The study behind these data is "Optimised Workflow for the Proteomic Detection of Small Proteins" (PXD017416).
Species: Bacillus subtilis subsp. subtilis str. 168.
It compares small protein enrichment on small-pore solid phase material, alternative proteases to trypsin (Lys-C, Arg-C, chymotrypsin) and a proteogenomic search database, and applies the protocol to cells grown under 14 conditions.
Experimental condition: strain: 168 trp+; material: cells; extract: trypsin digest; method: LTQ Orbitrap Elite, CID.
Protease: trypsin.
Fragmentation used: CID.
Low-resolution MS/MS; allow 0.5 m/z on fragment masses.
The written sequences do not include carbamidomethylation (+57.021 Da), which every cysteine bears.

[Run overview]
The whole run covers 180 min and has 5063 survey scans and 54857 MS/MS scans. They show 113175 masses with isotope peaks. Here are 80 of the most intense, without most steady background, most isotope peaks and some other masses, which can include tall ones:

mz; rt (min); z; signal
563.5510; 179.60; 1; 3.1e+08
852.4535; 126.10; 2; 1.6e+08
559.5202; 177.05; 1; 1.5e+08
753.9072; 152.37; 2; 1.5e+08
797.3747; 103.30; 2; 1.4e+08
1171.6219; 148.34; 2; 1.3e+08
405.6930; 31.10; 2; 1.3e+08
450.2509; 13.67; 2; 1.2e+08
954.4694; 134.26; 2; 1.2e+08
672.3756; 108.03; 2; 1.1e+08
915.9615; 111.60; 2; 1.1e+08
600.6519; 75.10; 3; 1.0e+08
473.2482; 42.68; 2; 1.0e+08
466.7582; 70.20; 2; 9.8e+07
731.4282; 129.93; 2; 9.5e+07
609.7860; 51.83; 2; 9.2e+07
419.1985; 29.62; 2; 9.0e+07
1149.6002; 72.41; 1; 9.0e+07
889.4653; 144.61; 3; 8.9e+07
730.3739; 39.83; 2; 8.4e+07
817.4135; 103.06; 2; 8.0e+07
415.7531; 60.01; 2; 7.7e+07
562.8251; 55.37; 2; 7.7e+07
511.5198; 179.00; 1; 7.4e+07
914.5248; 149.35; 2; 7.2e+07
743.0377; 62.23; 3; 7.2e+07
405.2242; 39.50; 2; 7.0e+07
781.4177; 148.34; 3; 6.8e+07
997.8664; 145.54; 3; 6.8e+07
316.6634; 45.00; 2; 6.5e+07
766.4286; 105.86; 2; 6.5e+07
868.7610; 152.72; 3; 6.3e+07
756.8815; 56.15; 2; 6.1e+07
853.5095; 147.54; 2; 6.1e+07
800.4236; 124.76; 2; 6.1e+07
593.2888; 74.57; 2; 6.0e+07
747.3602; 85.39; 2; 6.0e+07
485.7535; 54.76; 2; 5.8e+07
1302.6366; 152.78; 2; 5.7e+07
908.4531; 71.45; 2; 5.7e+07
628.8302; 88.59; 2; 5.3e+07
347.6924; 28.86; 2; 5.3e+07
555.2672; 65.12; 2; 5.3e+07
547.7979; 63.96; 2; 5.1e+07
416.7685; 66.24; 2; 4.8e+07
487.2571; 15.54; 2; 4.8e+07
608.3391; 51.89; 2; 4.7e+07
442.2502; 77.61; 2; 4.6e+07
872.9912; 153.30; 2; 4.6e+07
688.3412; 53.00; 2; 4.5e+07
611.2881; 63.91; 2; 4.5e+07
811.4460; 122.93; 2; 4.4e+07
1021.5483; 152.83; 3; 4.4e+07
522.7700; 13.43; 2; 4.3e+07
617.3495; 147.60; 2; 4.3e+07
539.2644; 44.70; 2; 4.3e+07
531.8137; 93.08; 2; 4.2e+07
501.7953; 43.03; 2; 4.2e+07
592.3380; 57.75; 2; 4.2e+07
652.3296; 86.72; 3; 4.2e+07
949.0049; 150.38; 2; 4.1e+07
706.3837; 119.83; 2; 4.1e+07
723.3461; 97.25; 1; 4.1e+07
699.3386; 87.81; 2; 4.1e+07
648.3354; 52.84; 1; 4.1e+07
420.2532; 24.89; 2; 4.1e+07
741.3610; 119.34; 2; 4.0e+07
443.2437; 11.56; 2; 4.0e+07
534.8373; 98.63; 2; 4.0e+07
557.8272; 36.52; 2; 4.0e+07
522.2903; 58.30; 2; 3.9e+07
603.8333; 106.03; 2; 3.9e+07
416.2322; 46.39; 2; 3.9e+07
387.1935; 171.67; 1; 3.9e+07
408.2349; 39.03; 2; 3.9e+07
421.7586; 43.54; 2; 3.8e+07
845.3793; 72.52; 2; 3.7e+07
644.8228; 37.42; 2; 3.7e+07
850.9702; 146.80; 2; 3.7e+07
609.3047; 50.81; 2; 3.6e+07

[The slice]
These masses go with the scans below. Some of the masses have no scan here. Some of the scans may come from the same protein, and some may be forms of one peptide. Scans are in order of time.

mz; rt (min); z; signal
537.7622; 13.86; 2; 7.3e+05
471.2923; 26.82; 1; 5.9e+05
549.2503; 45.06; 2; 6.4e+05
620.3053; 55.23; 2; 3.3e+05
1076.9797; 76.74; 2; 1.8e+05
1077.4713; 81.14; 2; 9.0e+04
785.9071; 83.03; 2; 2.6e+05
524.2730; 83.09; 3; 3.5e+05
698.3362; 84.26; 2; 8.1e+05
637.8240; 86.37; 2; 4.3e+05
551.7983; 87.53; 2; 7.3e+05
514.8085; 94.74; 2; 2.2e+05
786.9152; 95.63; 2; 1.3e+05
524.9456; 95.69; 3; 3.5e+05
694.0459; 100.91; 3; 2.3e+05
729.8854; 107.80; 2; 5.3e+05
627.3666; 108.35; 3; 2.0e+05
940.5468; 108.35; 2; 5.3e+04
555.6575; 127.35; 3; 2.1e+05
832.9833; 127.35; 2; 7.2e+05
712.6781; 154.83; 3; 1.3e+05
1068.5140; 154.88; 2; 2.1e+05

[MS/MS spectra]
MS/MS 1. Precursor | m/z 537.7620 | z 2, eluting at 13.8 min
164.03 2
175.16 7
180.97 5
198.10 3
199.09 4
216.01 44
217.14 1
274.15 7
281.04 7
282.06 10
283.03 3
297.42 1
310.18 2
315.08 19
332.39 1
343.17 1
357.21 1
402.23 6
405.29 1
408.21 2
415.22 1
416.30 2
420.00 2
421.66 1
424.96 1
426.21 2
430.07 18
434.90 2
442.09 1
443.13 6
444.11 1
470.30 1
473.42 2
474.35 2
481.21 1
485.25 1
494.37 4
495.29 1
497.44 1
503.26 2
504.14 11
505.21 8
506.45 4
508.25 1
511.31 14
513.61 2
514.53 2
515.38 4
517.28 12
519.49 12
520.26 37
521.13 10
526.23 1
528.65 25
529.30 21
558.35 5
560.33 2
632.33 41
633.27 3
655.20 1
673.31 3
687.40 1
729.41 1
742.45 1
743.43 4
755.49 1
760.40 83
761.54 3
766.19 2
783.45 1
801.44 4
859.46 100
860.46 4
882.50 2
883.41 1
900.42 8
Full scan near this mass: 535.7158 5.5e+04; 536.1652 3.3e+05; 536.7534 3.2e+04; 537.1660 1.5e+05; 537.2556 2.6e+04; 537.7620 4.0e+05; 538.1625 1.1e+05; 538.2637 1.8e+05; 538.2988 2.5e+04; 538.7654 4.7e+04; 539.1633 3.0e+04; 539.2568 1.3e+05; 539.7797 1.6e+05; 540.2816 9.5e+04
Best candidate: SQVQDDQVR
Match confidence: confident, 99%
Runners-up: none
Source protein: Nucleotide-binding protein BSU11020 (yitK, O06746)
Labelled peaks: 175.16 [y1] | 198.10 [b2-H2O] | 199.09 [b2-NH3] | 216.01 [b2] | 274.15 [y2] | 315.08 [b3] | 402.23 [y3] | 426.21 [b4-NH3] | 430.07 [y7²⁺] | 443.13 [b4] | 444.11 [b4 iso1] | 494.37 [y8²⁺] | 517.28 [y4] | 528.65 [precursor-H2O²⁺] | 558.35 [b5] | 632.33 [y5] | 633.27 [y5 iso1] | 673.31 [b6] | 743.43 [y6-NH3] | 760.40 [y6] | 761.54 [y6 iso1] | 801.44 [b7] | 859.46 [y7] | 860.46 [y7 iso1] | 882.50 [b8-H2O] | 900.42 [b8]

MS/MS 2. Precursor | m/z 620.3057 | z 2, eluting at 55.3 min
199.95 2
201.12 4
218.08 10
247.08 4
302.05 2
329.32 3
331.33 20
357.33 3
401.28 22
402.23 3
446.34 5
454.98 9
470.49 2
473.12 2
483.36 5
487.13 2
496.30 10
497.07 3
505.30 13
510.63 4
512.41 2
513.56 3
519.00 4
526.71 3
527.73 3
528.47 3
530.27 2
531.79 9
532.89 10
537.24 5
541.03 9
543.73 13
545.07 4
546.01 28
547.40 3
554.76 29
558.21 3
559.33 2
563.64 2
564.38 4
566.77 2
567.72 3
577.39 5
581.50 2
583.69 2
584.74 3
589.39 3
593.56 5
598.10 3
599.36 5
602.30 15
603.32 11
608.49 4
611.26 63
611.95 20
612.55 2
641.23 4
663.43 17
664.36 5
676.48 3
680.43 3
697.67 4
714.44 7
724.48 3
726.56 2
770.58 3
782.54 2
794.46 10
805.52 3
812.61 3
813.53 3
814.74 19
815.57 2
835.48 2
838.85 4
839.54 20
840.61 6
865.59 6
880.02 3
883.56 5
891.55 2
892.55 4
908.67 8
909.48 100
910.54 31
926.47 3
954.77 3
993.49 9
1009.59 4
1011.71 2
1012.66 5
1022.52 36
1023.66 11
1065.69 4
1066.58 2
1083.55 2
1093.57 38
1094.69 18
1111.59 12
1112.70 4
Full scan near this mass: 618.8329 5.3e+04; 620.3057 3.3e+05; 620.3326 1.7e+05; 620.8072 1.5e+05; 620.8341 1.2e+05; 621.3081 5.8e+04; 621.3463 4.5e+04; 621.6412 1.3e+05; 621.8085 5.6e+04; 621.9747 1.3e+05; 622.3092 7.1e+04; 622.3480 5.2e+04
Best candidate: REDYVMDIAK
Match confidence: confident, 99%
Runners-up: none
Source protein: Transcriptional repressor CcpN (ccpN, O34994)
Labelled peaks: 331.33 [y3] | 401.28 [b3] | 402.23 [b3 iso1] | 446.34 [y4] | 564.38 [b4] | 577.39 [y5] | 611.26 [precursor-H2O²⁺] | 663.43 [b5] | 664.36 [b5 iso1] | 676.48 [y6] | 794.46 [b6] | 839.54 [y7] | 840.61 [y7 iso1] | 891.55 [b7-H2O] | 909.48 [b7] | 910.54 [b7 iso1] | 1022.52 [b8] | 1023.66 [b8 iso1] | 1083.55 [y9] | 1093.57 [b9] | 1094.69 [b9 iso1]

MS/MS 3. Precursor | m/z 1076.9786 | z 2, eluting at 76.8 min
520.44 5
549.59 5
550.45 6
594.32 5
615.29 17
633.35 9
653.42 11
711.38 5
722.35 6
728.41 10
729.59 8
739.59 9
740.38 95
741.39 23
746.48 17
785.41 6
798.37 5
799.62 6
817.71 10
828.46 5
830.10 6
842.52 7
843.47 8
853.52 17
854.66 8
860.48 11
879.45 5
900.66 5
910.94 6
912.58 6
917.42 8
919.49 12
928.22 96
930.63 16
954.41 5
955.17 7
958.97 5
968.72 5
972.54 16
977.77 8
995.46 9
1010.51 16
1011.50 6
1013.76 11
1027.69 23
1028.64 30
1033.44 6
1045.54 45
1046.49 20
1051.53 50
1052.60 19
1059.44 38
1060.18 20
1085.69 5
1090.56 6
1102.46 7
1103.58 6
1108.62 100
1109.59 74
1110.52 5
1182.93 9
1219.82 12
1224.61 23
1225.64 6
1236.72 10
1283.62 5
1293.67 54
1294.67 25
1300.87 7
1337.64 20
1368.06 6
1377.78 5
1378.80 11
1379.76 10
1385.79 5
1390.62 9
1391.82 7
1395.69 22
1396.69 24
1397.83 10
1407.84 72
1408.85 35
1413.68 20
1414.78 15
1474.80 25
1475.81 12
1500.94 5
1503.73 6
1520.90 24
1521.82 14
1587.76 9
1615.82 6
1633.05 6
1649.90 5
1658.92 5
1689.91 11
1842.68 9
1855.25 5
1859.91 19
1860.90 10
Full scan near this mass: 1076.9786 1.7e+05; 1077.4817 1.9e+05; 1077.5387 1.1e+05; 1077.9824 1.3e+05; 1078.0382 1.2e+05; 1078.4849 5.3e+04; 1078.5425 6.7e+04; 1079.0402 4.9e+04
Best candidate: TGDETEINGQGPTISDEDFK
Match confidence: confident, 99%
Runners-up: none
Source protein: 1-phosphofructokinase (fruK, O31714)
Labelled peaks: 615.29 [b6-H2O] | 633.35 [b6] | 653.42 [y5] | 722.35 [y6-H2O] | 728.41 [b7-H2O] | 740.38 [y6] | 741.39 [y6 iso1] | 746.48 [b7] | 842.52 [b8-H2O] | 843.47 [b8-NH3] | 853.52 [y7] | 854.66 [y7 iso1] | 860.48 [b8] | 917.42 [b9] | 954.41 [y8] | 1045.54 [b10] | 1046.49 [b10 iso1] | 1051.53 [y9] | 1052.60 [y9 iso1] | 1090.56 [y10-H2O] | 1102.46 [b11] | 1103.58 [b11 iso1] | 1108.62 [y10] | 1109.59 [y10 iso1] | 1236.72 [y11] | 1283.62 [b13-NH3] | 1293.67 [y12] | 1294.67 [y12 iso1] | 1385.79 [a14] | 1395.69 [b14-H2O] | 1396.69 [b14-NH3] | 1397.83 [b14-NH3 iso1] | 1407.84 [y13] | 1408.85 [y13 iso1] | 1413.68 [b14] | 1414.78 [b14 iso1] | 1503.73 [y14-NH3] | 1520.90 [y14] | 1521.82 [y14 iso1] | 1587.76 [a16] | 1615.82 [b16] | 1649.90 [y15] | 1859.91 [b18] | 1860.90 [b18 iso1]

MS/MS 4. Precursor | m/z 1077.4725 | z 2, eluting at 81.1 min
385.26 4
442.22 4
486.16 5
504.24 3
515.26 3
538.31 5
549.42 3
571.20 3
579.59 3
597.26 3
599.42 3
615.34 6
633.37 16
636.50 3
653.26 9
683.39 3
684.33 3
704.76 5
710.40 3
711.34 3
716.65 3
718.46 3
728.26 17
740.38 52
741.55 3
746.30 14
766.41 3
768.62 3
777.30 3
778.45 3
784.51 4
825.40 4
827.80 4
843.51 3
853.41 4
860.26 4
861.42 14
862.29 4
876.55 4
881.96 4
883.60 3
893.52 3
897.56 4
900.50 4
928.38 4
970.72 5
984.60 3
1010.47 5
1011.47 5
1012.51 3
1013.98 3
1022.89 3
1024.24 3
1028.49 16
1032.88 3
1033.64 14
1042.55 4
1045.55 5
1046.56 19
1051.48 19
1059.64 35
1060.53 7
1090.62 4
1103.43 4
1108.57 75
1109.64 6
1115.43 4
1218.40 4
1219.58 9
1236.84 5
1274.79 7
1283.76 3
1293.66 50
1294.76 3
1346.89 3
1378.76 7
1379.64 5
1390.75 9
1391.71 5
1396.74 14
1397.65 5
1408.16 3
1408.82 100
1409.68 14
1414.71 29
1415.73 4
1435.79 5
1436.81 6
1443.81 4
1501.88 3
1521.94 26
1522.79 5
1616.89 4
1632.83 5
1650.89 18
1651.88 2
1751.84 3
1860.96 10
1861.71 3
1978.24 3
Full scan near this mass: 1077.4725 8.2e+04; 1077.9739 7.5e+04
Relative to scan 3, this peptide measures about 0.99 Da heavier. Recurring here: that scan's b6, b7, y5, y6, y7, y9, y10 and y12.
Best candidate: TGDETEIN[Deamidated]GQGPTISDEDFK
Match confidence: confident, 99%
Runners-up: none
Source protein: 1-phosphofructokinase (fruK, O31714)
Labelled peaks: 385.26 [b4-H2O] | 486.16 [b5-H2O] | 504.24 [b5] | 538.31 [y4] | 615.34 [b6-H2O] | 633.37 [b6] | 653.26 [y5] | 718.46 [a7] | 728.26 [b7-H2O] | 740.38 [y6] | 741.55 [y6 iso1] | 746.30 [b7] | 843.51 [b8-H2O] | 853.41 [y7] | 861.42 [b8] | 862.29 [b8 iso1] | 876.55 [y16²⁺] | 900.50 [b9-H2O] | 1028.49 [b10-H2O] | 1033.64 [y9-H2O] | 1046.56 [b10] | 1051.48 [y9] | 1090.62 [y10-H2O] | 1103.43 [b11] | 1108.57 [y10] | 1109.64 [y10 iso1] | 1219.58 [y11-NH3] | 1293.66 [y12] | 1294.76 [y12 iso1] | 1390.75 [y13-H2O] | 1396.74 [b14-H2O] | 1408.82 [y13] | 1409.68 [y13 iso1] | 1414.71 [b14] | 1415.73 [b14 iso1] | 1501.88 [b15] | 1521.94 [y14] | 1522.79 [y14 iso1] | 1616.89 [b16] | 1632.83 [y15-H2O] | 1650.89 [y15] | 1651.88 [y15 iso1] | 1751.84 [y16] | 1860.96 [b18]

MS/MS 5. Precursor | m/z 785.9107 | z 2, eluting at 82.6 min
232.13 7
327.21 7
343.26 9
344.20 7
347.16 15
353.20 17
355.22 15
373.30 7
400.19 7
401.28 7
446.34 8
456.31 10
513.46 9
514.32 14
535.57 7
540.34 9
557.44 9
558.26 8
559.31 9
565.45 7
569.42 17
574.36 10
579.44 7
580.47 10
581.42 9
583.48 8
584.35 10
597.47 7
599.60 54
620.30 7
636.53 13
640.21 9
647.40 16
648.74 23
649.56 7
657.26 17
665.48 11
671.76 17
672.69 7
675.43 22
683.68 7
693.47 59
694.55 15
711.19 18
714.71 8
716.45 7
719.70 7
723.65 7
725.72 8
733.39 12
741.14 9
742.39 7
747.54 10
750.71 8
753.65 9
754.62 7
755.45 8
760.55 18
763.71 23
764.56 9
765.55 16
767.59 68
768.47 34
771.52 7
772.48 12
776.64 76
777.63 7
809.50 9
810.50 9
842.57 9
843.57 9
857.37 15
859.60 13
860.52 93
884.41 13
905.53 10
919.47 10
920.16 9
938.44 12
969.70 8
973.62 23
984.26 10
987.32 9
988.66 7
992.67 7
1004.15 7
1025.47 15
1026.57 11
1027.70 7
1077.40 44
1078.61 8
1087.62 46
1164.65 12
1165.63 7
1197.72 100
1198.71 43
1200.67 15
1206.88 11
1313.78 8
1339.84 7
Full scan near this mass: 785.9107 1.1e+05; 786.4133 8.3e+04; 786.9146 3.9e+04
Best candidate: EQLLNIANTQVN[Deamidated]GR
Match confidence: confident, 99%
Runners-up: none
Source protein: Flagellar hook-associated protein 3 (flgL, P96501)
Labelled peaks: 232.13 [y2] | 343.26 [a3] | 347.16 [y3] | 353.20 [b3-H2O] | 446.34 [y4] | 456.31 [a4] | 574.36 [y5] | 580.47 [b5-H2O] | 675.43 [y6] | 693.47 [b6-H2O] | 694.55 [b6-H2O iso1] | 765.55 [b7-NH3] | 771.52 [y7-H2O] | 776.64 [precursor-H2O²⁺] | 860.52 [y8] | 973.62 [y9] | 1087.62 [y10] | 1200.67 [y11] | 1313.78 [y12] | 1339.84 [b12]

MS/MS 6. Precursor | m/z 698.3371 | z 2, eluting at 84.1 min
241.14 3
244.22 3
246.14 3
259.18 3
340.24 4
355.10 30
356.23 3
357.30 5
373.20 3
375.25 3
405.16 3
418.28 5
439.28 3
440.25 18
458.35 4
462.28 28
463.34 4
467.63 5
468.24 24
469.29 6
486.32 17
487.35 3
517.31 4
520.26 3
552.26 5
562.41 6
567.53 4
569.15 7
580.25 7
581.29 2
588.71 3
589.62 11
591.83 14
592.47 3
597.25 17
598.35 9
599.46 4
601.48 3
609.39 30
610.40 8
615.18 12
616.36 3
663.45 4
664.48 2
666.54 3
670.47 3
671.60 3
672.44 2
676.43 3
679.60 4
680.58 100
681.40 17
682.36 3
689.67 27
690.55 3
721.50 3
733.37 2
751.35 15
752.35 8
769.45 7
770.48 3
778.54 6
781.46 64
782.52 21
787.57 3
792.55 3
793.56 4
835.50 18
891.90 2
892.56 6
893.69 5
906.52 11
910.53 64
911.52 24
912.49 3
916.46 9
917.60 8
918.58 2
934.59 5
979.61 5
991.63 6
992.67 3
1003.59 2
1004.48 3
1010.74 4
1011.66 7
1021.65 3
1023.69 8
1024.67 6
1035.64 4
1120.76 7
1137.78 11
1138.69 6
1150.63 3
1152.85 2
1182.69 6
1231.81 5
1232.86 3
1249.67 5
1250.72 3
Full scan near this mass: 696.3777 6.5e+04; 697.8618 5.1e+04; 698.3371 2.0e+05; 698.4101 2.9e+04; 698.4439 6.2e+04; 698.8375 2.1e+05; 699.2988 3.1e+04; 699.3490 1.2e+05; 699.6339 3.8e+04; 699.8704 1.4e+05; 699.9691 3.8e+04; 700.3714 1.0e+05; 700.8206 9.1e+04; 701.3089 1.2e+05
Best candidate: EENLETAFSEVK
Match confidence: confident, 99%
Runners-up: none
Source protein: 1-phosphofructokinase (fruK, O31714)
Labelled peaks: 241.14 [b2-H2O] | 259.18 [b2] | 355.10 [b3-H2O] | 357.30 [y3-H2O] | 373.20 [b3] | 375.25 [y3] | 458.35 [a4] | 462.28 [y4] | 463.34 [y4 iso1] | 468.24 [b4-H2O] | 486.32 [b4] | 487.35 [b4 iso1] | 597.25 [b5-H2O] | 609.39 [y5] | 610.40 [y5 iso1] | 663.45 [y6-NH3] | 664.48 [y6-NH3 iso1] | 680.58 [y6] | 681.40 [y6 iso1] | 689.67 [precursor-H2O²⁺] | 769.45 [b7-H2O] | 781.46 [y7] | 782.52 [y7 iso1] | 892.56 [y8-H2O] | 906.52 [a8] | 910.53 [y8] | 911.52 [y8 iso1] | 916.46 [b8-H2O] | 934.59 [b8] | 1003.59 [b9-H2O] | 1004.48 [b9-NH3] | 1021.65 [b9] | 1023.69 [y9] | 1024.67 [y9 iso1] | 1137.78 [y10] | 1138.69 [y10 iso1] | 1150.63 [b10]

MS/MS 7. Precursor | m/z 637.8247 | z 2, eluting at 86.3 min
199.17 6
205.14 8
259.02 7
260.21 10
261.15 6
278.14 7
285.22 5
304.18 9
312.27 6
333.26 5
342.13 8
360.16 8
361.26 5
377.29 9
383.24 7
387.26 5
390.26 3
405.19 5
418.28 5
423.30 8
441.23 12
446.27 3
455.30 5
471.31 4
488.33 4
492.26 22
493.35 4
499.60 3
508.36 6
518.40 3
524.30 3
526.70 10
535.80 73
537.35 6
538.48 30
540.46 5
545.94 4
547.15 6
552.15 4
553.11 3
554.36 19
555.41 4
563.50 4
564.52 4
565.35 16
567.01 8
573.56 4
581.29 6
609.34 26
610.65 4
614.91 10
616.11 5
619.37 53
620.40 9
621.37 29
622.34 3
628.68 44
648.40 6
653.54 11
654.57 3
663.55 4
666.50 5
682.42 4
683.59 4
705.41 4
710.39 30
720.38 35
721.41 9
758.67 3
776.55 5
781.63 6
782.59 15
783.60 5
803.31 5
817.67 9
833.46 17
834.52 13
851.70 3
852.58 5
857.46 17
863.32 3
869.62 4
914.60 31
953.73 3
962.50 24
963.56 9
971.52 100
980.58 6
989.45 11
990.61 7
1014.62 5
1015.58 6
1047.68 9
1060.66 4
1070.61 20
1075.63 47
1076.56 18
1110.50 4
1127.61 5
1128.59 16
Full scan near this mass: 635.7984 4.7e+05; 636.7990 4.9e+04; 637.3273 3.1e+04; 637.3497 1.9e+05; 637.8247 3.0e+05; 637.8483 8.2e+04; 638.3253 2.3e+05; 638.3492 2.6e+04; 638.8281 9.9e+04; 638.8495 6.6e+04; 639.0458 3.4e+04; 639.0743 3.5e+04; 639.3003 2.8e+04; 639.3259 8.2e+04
Best candidate: GFVGGFTGEYIK
Match confidence: confident, 99%
Runners-up: none
Source protein: 1-phosphofructokinase (fruK, O31714)
Labelled peaks: 205.14 [b2] | 260.21 [y2] | 304.18 [b3] | 333.26 [a4] | 361.26 [b4] | 390.26 [a5] | 418.28 [b5] | 423.30 [y3] | 535.80 [y10²⁺] | 537.35 [a6] | 565.35 [b6] | 609.34 [y5] | 628.68 [precursor-H2O²⁺] | 648.40 [b7-H2O] | 666.50 [b7] | 705.41 [b8-H2O] | 710.39 [y6] | 857.46 [y7] | 914.60 [y8] | 971.52 [y9] | 1015.58 [b10] | 1070.61 [y10] | 1110.50 [b11-H2O] | 1128.59 [b11]

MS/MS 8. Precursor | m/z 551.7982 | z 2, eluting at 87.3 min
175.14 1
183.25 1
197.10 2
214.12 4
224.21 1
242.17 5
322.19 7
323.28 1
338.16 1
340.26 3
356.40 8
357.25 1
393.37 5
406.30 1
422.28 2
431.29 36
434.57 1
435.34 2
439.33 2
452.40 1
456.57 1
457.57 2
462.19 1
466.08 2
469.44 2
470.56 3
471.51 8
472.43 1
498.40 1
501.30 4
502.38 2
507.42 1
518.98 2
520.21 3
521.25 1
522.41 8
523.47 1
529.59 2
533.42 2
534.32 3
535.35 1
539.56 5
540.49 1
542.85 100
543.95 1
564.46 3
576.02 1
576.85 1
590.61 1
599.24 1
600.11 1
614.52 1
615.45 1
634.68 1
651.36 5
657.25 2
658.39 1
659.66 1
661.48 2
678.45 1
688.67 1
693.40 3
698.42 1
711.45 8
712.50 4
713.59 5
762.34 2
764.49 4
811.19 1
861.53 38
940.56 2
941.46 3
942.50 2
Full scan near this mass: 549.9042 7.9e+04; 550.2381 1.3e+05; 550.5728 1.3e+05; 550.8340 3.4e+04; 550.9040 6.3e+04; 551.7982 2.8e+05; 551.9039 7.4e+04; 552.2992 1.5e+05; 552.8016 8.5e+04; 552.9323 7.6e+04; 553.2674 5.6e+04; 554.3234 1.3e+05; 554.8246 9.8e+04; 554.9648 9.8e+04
Best candidate: QLPLEEAFR
Match confidence: confident, 99%
Runners-up: none
Source protein: 1-phosphofructokinase (fruK, O31714)
Labelled peaks: 214.12 [a2] | 242.17 [b2] | 393.37 [y3] | 431.29 [y7²⁺] | 522.41 [y4] | 523.47 [y4 iso1] | 542.85 [precursor-H2O²⁺] | 564.46 [b5-NH3] | 651.36 [y5] | 693.40 [b6-NH3] | 861.53 [y7]

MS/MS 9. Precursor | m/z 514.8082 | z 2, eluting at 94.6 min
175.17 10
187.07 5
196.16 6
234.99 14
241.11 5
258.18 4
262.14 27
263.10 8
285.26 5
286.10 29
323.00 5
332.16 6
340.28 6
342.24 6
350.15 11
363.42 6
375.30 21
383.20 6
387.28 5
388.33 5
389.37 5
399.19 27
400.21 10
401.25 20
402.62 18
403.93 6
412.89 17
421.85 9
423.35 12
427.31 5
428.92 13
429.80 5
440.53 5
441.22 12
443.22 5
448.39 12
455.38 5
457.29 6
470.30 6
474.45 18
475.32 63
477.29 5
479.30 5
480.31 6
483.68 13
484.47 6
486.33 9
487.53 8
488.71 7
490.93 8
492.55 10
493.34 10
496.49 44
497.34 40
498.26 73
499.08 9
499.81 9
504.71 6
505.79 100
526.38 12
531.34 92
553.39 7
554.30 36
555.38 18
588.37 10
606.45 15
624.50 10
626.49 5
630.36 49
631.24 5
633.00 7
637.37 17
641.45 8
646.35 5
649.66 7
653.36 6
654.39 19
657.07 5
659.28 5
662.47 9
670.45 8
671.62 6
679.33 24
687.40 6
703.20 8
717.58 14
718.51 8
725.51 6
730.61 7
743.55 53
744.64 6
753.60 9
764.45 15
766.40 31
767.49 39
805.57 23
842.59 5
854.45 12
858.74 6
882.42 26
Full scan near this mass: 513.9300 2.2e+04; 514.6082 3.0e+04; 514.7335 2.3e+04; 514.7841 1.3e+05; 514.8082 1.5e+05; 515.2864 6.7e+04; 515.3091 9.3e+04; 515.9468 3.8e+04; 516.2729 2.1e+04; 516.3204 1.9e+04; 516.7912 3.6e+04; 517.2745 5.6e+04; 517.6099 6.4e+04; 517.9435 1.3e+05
Best candidate: DAVLVGVLSR
Match confidence: confident, 99%
Runners-up: none
Source protein: Transcriptional repressor CcpN (ccpN, O34994)
Labelled peaks: 175.17 [y1] | 187.07 [b2] | 258.18 [a3] | 262.14 [y2] | 286.10 [b3] | 375.30 [y3] | 399.19 [b4] | 400.21 [b4 iso1] | 421.85 [y8²⁺] | 470.30 [a5] | 474.45 [y4] | 480.31 [b5-H2O] | 498.26 [b5] | 499.08 [b5 iso1] | 505.79 [precursor-H2O²⁺] | 531.34 [y5] | 630.36 [y6] | 631.24 [y6 iso1] | 654.39 [b7] | 725.51 [y7-H2O] | 743.55 [y7] | 744.64 [y7 iso1] | 767.49 [b8] | 842.59 [y8] | 854.45 [b9]

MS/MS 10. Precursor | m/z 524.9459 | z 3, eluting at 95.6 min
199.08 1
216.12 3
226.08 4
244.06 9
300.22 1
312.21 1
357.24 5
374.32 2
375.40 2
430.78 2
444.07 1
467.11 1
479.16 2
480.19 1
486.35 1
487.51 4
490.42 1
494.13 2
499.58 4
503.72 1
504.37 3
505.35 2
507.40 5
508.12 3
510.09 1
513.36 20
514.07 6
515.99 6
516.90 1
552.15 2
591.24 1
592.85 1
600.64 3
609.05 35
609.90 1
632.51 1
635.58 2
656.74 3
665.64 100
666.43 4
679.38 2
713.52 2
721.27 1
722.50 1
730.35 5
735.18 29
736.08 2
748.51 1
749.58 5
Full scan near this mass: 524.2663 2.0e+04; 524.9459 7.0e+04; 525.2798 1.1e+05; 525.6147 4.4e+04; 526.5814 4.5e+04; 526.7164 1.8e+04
Best candidate: NEINEILDKELSR
Match confidence: confident, 99%
Runners-up: none
Source protein: Uncharacterized HTH-type transcriptional regulator YpoP (ypoP, P54182)
Labelled peaks: 216.12 [a2] | 374.32 [y6²⁺] | 504.37 [y4] | 552.15 [y9²⁺] | 609.05 [y10²⁺] | 665.64 [y11²⁺] | 713.52 [b6]

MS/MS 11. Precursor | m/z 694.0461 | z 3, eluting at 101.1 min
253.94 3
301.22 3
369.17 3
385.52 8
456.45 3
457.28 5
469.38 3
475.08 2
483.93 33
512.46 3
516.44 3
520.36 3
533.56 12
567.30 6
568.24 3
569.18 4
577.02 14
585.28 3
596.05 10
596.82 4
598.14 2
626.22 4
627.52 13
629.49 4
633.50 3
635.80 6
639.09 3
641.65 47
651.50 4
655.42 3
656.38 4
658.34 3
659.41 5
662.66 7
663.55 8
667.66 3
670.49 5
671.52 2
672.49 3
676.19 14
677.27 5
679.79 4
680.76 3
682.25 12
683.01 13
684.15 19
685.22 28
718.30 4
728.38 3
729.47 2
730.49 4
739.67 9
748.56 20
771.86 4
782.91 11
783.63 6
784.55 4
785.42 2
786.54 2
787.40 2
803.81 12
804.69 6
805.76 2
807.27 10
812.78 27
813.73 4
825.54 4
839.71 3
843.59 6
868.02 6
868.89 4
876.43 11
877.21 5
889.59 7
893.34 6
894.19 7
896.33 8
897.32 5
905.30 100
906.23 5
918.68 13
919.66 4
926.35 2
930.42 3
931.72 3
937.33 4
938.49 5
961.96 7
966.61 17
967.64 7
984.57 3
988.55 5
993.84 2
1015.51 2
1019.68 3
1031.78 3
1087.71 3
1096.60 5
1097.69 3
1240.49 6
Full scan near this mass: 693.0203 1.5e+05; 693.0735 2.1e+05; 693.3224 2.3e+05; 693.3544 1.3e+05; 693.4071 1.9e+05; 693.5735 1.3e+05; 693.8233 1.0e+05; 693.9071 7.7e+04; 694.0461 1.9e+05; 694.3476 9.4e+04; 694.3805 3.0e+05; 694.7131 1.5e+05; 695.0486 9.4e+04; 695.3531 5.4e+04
Best candidate: ASIGQQELTSVPVHIIMTR
Match confidence: confident, 99%
Runners-up: none
Source protein: Transcriptional repressor CcpN (ccpN, O34994)
Labelled peaks: 457.28 [b5] | 483.93 [y8²⁺] | 520.36 [y4] | 533.56 [y9²⁺] | 577.02 [y10²⁺] | 585.28 [b6] | 627.52 [y11²⁺] | 633.50 [y5] | 641.65 [y17³⁺] | 684.15 [y12²⁺] | 739.67 [y13-H2O²⁺] | 748.56 [y13²⁺] | 812.78 [y14²⁺] | 876.43 [y15²⁺] | 896.33 [y16-H2O²⁺ or y16-NH3²⁺] | 905.30 [y16²⁺] | 966.61 [y8] | 967.64 [y8 iso1] | 1015.51 [b10]

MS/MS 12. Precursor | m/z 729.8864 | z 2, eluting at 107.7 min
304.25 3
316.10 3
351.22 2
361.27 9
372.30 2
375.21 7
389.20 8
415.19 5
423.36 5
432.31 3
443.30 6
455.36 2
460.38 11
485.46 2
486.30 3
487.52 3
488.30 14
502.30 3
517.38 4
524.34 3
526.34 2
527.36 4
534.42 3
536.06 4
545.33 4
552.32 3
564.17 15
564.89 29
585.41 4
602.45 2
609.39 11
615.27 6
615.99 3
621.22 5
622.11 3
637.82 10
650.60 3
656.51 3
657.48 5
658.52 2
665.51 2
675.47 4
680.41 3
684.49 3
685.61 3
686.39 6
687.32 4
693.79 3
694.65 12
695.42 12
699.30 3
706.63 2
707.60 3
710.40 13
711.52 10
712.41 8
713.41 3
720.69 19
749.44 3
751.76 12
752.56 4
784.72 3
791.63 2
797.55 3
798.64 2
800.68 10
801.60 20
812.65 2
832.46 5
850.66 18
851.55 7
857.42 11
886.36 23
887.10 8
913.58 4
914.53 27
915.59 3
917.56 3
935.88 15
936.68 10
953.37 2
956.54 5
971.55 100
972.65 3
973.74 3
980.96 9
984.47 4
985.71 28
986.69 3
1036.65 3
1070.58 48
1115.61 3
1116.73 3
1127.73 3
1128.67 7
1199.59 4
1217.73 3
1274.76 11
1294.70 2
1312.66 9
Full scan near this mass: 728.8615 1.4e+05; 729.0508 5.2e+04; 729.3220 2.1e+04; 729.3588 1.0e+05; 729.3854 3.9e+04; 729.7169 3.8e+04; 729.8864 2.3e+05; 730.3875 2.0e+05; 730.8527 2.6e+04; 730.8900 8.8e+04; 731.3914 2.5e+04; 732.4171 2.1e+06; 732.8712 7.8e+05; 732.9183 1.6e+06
Relative to scan 7, the neutral mass is about 184.12 Da heavier. Recurring here: scan 7's y3, y5, y6, y7, y8, y9 and y10. Shifted by that mass: scan 7's b2 to 389.20 (b4 here), b3 to 488.30 (b5 here), b4 to 545.33 (b6 here), b5 to 602.45 (b7 here), b6 to 749.44 (b8 here).
Best candidate: ALGFVGGFTGEYIK
Match confidence: confident, 99%
Runners-up: none
Source protein: 1-phosphofructokinase (fruK, O31714)
Labelled peaks: 361.27 [a4] | 389.20 [b4] | 423.36 [y3] | 460.38 [a5] | 488.30 [b5] | 517.38 [a6] | 527.36 [b6-H2O] | 534.42 [y4-H2O] | 545.33 [b6] | 552.32 [y4] | 602.45 [b7] | 609.39 [y5] | 637.82 [y12²⁺] | 694.65 [y13²⁺] | 710.40 [y6] | 749.44 [b8] | 832.46 [b9-H2O] | 857.42 [y7] | 914.53 [y8] | 915.59 [y8 iso1] | 971.55 [y9] | 972.65 [y9 iso1] | 1036.65 [b11] | 1070.58 [y10] | 1199.59 [b12] | 1217.73 [y11] | 1274.76 [y12] | 1294.70 [b13-H2O] | 1312.66 [b13]

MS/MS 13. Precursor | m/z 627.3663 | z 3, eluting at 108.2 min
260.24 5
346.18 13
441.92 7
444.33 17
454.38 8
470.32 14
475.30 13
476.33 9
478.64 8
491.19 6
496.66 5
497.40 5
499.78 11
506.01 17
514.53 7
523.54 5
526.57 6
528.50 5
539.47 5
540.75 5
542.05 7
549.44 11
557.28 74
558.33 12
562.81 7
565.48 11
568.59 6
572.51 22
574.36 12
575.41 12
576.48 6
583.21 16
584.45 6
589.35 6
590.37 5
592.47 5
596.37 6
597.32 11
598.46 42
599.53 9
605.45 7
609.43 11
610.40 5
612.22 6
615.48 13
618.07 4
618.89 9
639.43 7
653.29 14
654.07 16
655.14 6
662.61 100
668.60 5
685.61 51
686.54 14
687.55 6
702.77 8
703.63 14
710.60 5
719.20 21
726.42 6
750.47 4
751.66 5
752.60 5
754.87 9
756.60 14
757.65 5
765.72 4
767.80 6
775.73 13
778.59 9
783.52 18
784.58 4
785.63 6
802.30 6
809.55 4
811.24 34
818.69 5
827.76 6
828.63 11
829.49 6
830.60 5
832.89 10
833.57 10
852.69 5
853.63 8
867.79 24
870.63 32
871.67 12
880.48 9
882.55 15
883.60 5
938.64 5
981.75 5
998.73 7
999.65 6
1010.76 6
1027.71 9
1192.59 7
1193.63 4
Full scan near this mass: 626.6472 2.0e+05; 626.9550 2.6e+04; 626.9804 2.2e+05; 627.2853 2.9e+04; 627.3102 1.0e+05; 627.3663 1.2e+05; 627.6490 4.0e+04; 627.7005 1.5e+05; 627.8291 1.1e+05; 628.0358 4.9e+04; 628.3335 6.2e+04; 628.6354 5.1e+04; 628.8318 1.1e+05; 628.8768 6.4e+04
Best candidate: SKVELPEVQNAIQIALK
Match confidence: confident, 99%
Runners-up: none
Source protein: Nucleotide-binding protein BSU11020 (yitK, O06746)
Labelled peaks: 260.24 [y2] | 441.92 [b8²⁺] | 444.33 [b4 or y4] | 499.78 [y9²⁺] | 506.01 [b9²⁺] | 549.44 [y10²⁺] | 557.28 [b5] | 558.33 [b5 iso1] | 572.51 [y5] | 598.46 [b11²⁺] | 662.61 [y12²⁺] | 685.61 [y6] | 686.54 [y6 iso1] | 719.20 [y13²⁺ or b13²⁺] | 756.60 [y7] | 757.65 [y7 iso1] | 775.73 [b14²⁺] | 783.52 [b7 or y14²⁺] | 811.24 [b15²⁺] | 853.63 [y8-NH3] | 867.79 [b16²⁺] | 870.63 [y8] | 871.67 [y8 iso1] | 882.55 [b8] | 883.60 [b8 iso1] | 998.73 [y9] | 1010.76 [b9]

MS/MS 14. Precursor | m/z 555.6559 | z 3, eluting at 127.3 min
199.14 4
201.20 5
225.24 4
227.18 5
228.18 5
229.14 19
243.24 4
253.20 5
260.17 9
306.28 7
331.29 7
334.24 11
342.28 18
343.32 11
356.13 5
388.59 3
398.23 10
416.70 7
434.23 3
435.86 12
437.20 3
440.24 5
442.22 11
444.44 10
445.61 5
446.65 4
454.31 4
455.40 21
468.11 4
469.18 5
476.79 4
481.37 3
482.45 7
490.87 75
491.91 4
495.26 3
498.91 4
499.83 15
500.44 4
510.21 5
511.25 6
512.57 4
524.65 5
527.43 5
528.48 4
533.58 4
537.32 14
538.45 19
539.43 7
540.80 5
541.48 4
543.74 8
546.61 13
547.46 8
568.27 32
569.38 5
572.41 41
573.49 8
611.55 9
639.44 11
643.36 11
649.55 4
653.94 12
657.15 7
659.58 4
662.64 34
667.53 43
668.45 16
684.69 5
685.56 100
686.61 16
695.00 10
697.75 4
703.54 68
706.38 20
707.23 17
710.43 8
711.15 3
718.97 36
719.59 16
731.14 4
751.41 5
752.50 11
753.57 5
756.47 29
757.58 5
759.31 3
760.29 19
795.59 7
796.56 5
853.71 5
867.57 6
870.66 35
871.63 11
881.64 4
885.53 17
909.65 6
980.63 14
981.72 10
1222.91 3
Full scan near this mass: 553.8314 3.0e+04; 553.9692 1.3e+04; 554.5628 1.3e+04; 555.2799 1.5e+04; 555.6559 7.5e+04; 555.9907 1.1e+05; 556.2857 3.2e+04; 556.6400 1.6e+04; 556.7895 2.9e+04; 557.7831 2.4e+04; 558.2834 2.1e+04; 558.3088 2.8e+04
Against scan 13, this peptide measures about 215.13 Da lighter. The peaks in common include that scan's y2, y5, y6, y7, y8, y9²⁺ and y12²⁺. Moved by the same mass, divided by the ion's charge: that scan's b5 to 342.28 (b3 here), b9 to 795.59 (b7 here), b9²⁺ to 398.23 (b7²⁺ here), b11²⁺ to 490.87 (b9²⁺ here), b15²⁺ to 703.54 (b13²⁺ here).
Best candidate: VELPEVQNAIQIALK
Match confidence: confident, 99%
Runners-up: none
Source protein: Nucleotide-binding protein BSU11020 (yitK, O06746)
Labelled peaks: 201.20 [a2] | 229.14 [b2] | 243.24 [y2-NH3] | 260.17 [y2] | 331.29 [y3] | 342.28 [b3] | 398.23 [b7²⁺] | 435.86 [y8²⁺] | 444.44 [y4] | 455.40 [b8²⁺] | 490.87 [b9²⁺] | 499.83 [y9²⁺] | 538.45 [b10-H2O²⁺] | 568.27 [b5] | 569.38 [b5 iso1] | 572.41 [y5] | 573.49 [y5 iso1] | 611.55 [b11²⁺] | 639.44 [a6] | 662.64 [y12²⁺] | 667.53 [b6 or y6-H2O] | 685.56 [y6] | 686.61 [y6 iso1] | 703.54 [b13²⁺] | 718.97 [y13²⁺] | 756.47 [y7] | 757.58 [y7 iso1] | 760.29 [b14²⁺] | 795.59 [b7] | 796.56 [b7 iso1] | 870.66 [y8] | 871.63 [y8 iso1] | 909.65 [b8] | 980.63 [b9] | 981.72 [b9 iso1]

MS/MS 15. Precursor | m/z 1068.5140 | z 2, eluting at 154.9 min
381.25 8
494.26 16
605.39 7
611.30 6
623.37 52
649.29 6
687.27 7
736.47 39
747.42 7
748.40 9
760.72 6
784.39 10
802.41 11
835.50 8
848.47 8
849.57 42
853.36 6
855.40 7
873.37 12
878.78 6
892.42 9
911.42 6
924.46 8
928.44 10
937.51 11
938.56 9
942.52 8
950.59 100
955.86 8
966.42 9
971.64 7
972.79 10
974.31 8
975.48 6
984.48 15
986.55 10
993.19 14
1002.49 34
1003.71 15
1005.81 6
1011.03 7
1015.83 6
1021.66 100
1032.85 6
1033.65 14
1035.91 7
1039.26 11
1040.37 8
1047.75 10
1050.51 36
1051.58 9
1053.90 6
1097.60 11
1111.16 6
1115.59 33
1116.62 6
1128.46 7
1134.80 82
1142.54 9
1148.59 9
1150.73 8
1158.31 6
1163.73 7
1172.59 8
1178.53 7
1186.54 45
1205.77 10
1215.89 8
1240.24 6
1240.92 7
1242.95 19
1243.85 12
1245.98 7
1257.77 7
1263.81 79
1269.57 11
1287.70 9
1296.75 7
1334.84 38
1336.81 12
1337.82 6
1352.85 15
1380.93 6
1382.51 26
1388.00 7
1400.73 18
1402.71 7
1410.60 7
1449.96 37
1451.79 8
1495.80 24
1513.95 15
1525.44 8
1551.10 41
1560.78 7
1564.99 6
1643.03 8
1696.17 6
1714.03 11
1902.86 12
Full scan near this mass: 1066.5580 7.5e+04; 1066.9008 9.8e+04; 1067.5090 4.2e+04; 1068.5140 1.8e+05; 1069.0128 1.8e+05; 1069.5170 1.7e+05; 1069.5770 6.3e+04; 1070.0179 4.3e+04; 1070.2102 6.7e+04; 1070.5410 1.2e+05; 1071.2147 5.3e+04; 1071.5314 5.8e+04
Best candidate: FDCYTDAELATLIELFSK
Match confidence: confident, 99%
Runners-up: none
Source protein: Uncharacterized HTH-type transcriptional regulator YpoP (ypoP, P54182)
Labelled peaks: 381.25 [y3] | 494.26 [y4] | 605.39 [y5-H2O] | 623.37 [y5] | 687.27 [b5] | 736.47 [y6] | 784.39 [b6-H2O] | 802.41 [b6] | 849.57 [y7] | 855.40 [b7-H2O] | 873.37 [b7] | 937.51 [y16²⁺] | 950.59 [y8] | 984.48 [b8-H2O] | 1002.49 [b8] | 1021.66 [y9] | 1097.60 [b9-H2O] | 1115.59 [b9] | 1116.62 [b9 iso1] | 1134.80 [y10] | 1186.54 [b10] | 1263.81 [y11] | 1269.57 [b11-H2O] | 1287.70 [b11] | 1334.84 [y12] | 1400.73 [b12] | 1449.96 [y13] | 1495.80 [b13-H2O] | 1551.10 [y14] | 1714.03 [y15] | 1902.86 [b16]

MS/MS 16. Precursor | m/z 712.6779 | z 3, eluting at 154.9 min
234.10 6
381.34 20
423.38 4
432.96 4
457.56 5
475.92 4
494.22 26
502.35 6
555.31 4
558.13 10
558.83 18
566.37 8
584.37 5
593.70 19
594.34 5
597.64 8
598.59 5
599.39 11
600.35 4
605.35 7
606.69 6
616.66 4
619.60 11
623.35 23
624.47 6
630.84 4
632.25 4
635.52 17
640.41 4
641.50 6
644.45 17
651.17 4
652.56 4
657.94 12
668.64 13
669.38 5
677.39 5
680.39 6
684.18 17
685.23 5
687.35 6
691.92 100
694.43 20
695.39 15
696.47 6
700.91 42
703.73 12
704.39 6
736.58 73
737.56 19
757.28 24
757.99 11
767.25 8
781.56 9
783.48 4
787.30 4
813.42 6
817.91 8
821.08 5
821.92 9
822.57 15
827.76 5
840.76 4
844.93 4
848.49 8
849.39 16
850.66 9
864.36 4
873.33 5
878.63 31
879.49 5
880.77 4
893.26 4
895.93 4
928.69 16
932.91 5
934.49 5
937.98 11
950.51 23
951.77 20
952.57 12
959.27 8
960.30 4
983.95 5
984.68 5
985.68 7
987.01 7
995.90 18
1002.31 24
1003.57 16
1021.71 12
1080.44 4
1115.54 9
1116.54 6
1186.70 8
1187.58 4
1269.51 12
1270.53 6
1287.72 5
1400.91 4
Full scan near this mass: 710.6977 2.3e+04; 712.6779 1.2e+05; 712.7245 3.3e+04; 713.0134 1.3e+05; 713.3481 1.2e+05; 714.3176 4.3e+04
Same neutral mass as scan 15, in a different charge state and at about the same time. The peaks in common include that scan's b7, b8, b9, y4, y5, y6, y7 and y8.
Best candidate: FDCYTDAELATLIELFSK
Match confidence: confident, 99%
Runners-up: none
Source protein: Uncharacterized HTH-type transcriptional regulator YpoP (ypoP, P54182)
Labelled peaks: 234.10 [y2] | 494.22 [y4] | 558.13 [a4 or b9²⁺] | 593.70 [b10²⁺] | 605.35 [y5-H2O] | 623.35 [y5] | 624.47 [y5 iso1] | 632.25 [y11²⁺] | 644.45 [b11²⁺] | 687.35 [b5] | 691.92 [b12-H2O²⁺] | 700.91 [b12²⁺] | 736.58 [y6] | 737.56 [y6 iso1] | 757.28 [b13²⁺] | 821.92 [b14²⁺] | 849.39 [y7] | 873.33 [b7] | 878.63 [b15²⁺] | 950.51 [y8] | 951.77 [b16²⁺] | 995.90 [b17²⁺] | 1002.31 [b8] | 1003.57 [y9-H2O] | 1115.54 [b9] | 1116.54 [b9 iso1] | 1269.51 [b11-H2O] | 1270.53 [b11-H2O iso1]

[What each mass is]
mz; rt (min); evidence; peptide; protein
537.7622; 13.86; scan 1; SQVQDDQVR; yitK
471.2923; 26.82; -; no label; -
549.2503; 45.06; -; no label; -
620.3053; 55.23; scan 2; REDYVMDIAK; ccpN
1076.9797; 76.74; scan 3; TGDETEINGQGPTISDEDFK; fruK
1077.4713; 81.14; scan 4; TGDETEIN[Deamidated]GQGPTISDEDFK; fruK
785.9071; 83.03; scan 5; EQLLNIANTQVN[Deamidated]GR; flgL
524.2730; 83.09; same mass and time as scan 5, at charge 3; EQLLNIANTQVN[Deamidated]GR; flgL
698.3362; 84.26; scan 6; EENLETAFSEVK; fruK
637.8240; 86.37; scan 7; GFVGGFTGEYIK; fruK
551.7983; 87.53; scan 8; QLPLEEAFR; fruK
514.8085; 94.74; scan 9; DAVLVGVLSR; ccpN
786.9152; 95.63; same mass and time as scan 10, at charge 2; NEINEILDKELSR; ypoP
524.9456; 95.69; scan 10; NEINEILDKELSR; ypoP
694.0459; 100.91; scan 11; ASIGQQELTSVPVHIIMTR; ccpN
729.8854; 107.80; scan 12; ALGFVGGFTGEYIK; fruK
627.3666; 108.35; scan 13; SKVELPEVQNAIQIALK; yitK
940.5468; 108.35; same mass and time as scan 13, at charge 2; SKVELPEVQNAIQIALK; yitK
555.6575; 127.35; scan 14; VELPEVQNAIQIALK; yitK
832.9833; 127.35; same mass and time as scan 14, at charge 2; VELPEVQNAIQIALK; yitK
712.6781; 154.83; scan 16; FDCYTDAELATLIELFSK; ypoP
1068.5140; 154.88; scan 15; FDCYTDAELATLIELFSK; ypoP

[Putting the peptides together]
- Scans 1, 13 and 14: 3 peptides of Nucleotide-binding protein BSU11020 (yitK, O06746). These scans cover residues 11-27 and 124-132 of its 163 residues.
- Scans 2, 9 and 11: 3 peptides of Transcriptional repressor CcpN (ccpN, O34994). These scans cover residues 117-126, 132-150 and 159-168 of its 212 residues.
- Scans 3, 4, 6, 7, 8 and 12: 5 peptides of 1-phosphofructokinase (fruK, O31714). These scans cover residues 55-68, 73-84, 95-114 and 262-270 of its 303 residues.
- Scans 10, 15 and 16: 2 peptides of Uncharacterized HTH-type transcriptional regulator YpoP (ypoP, P54182). These scans cover residues 24-36 and 119-136 of its 141 residues.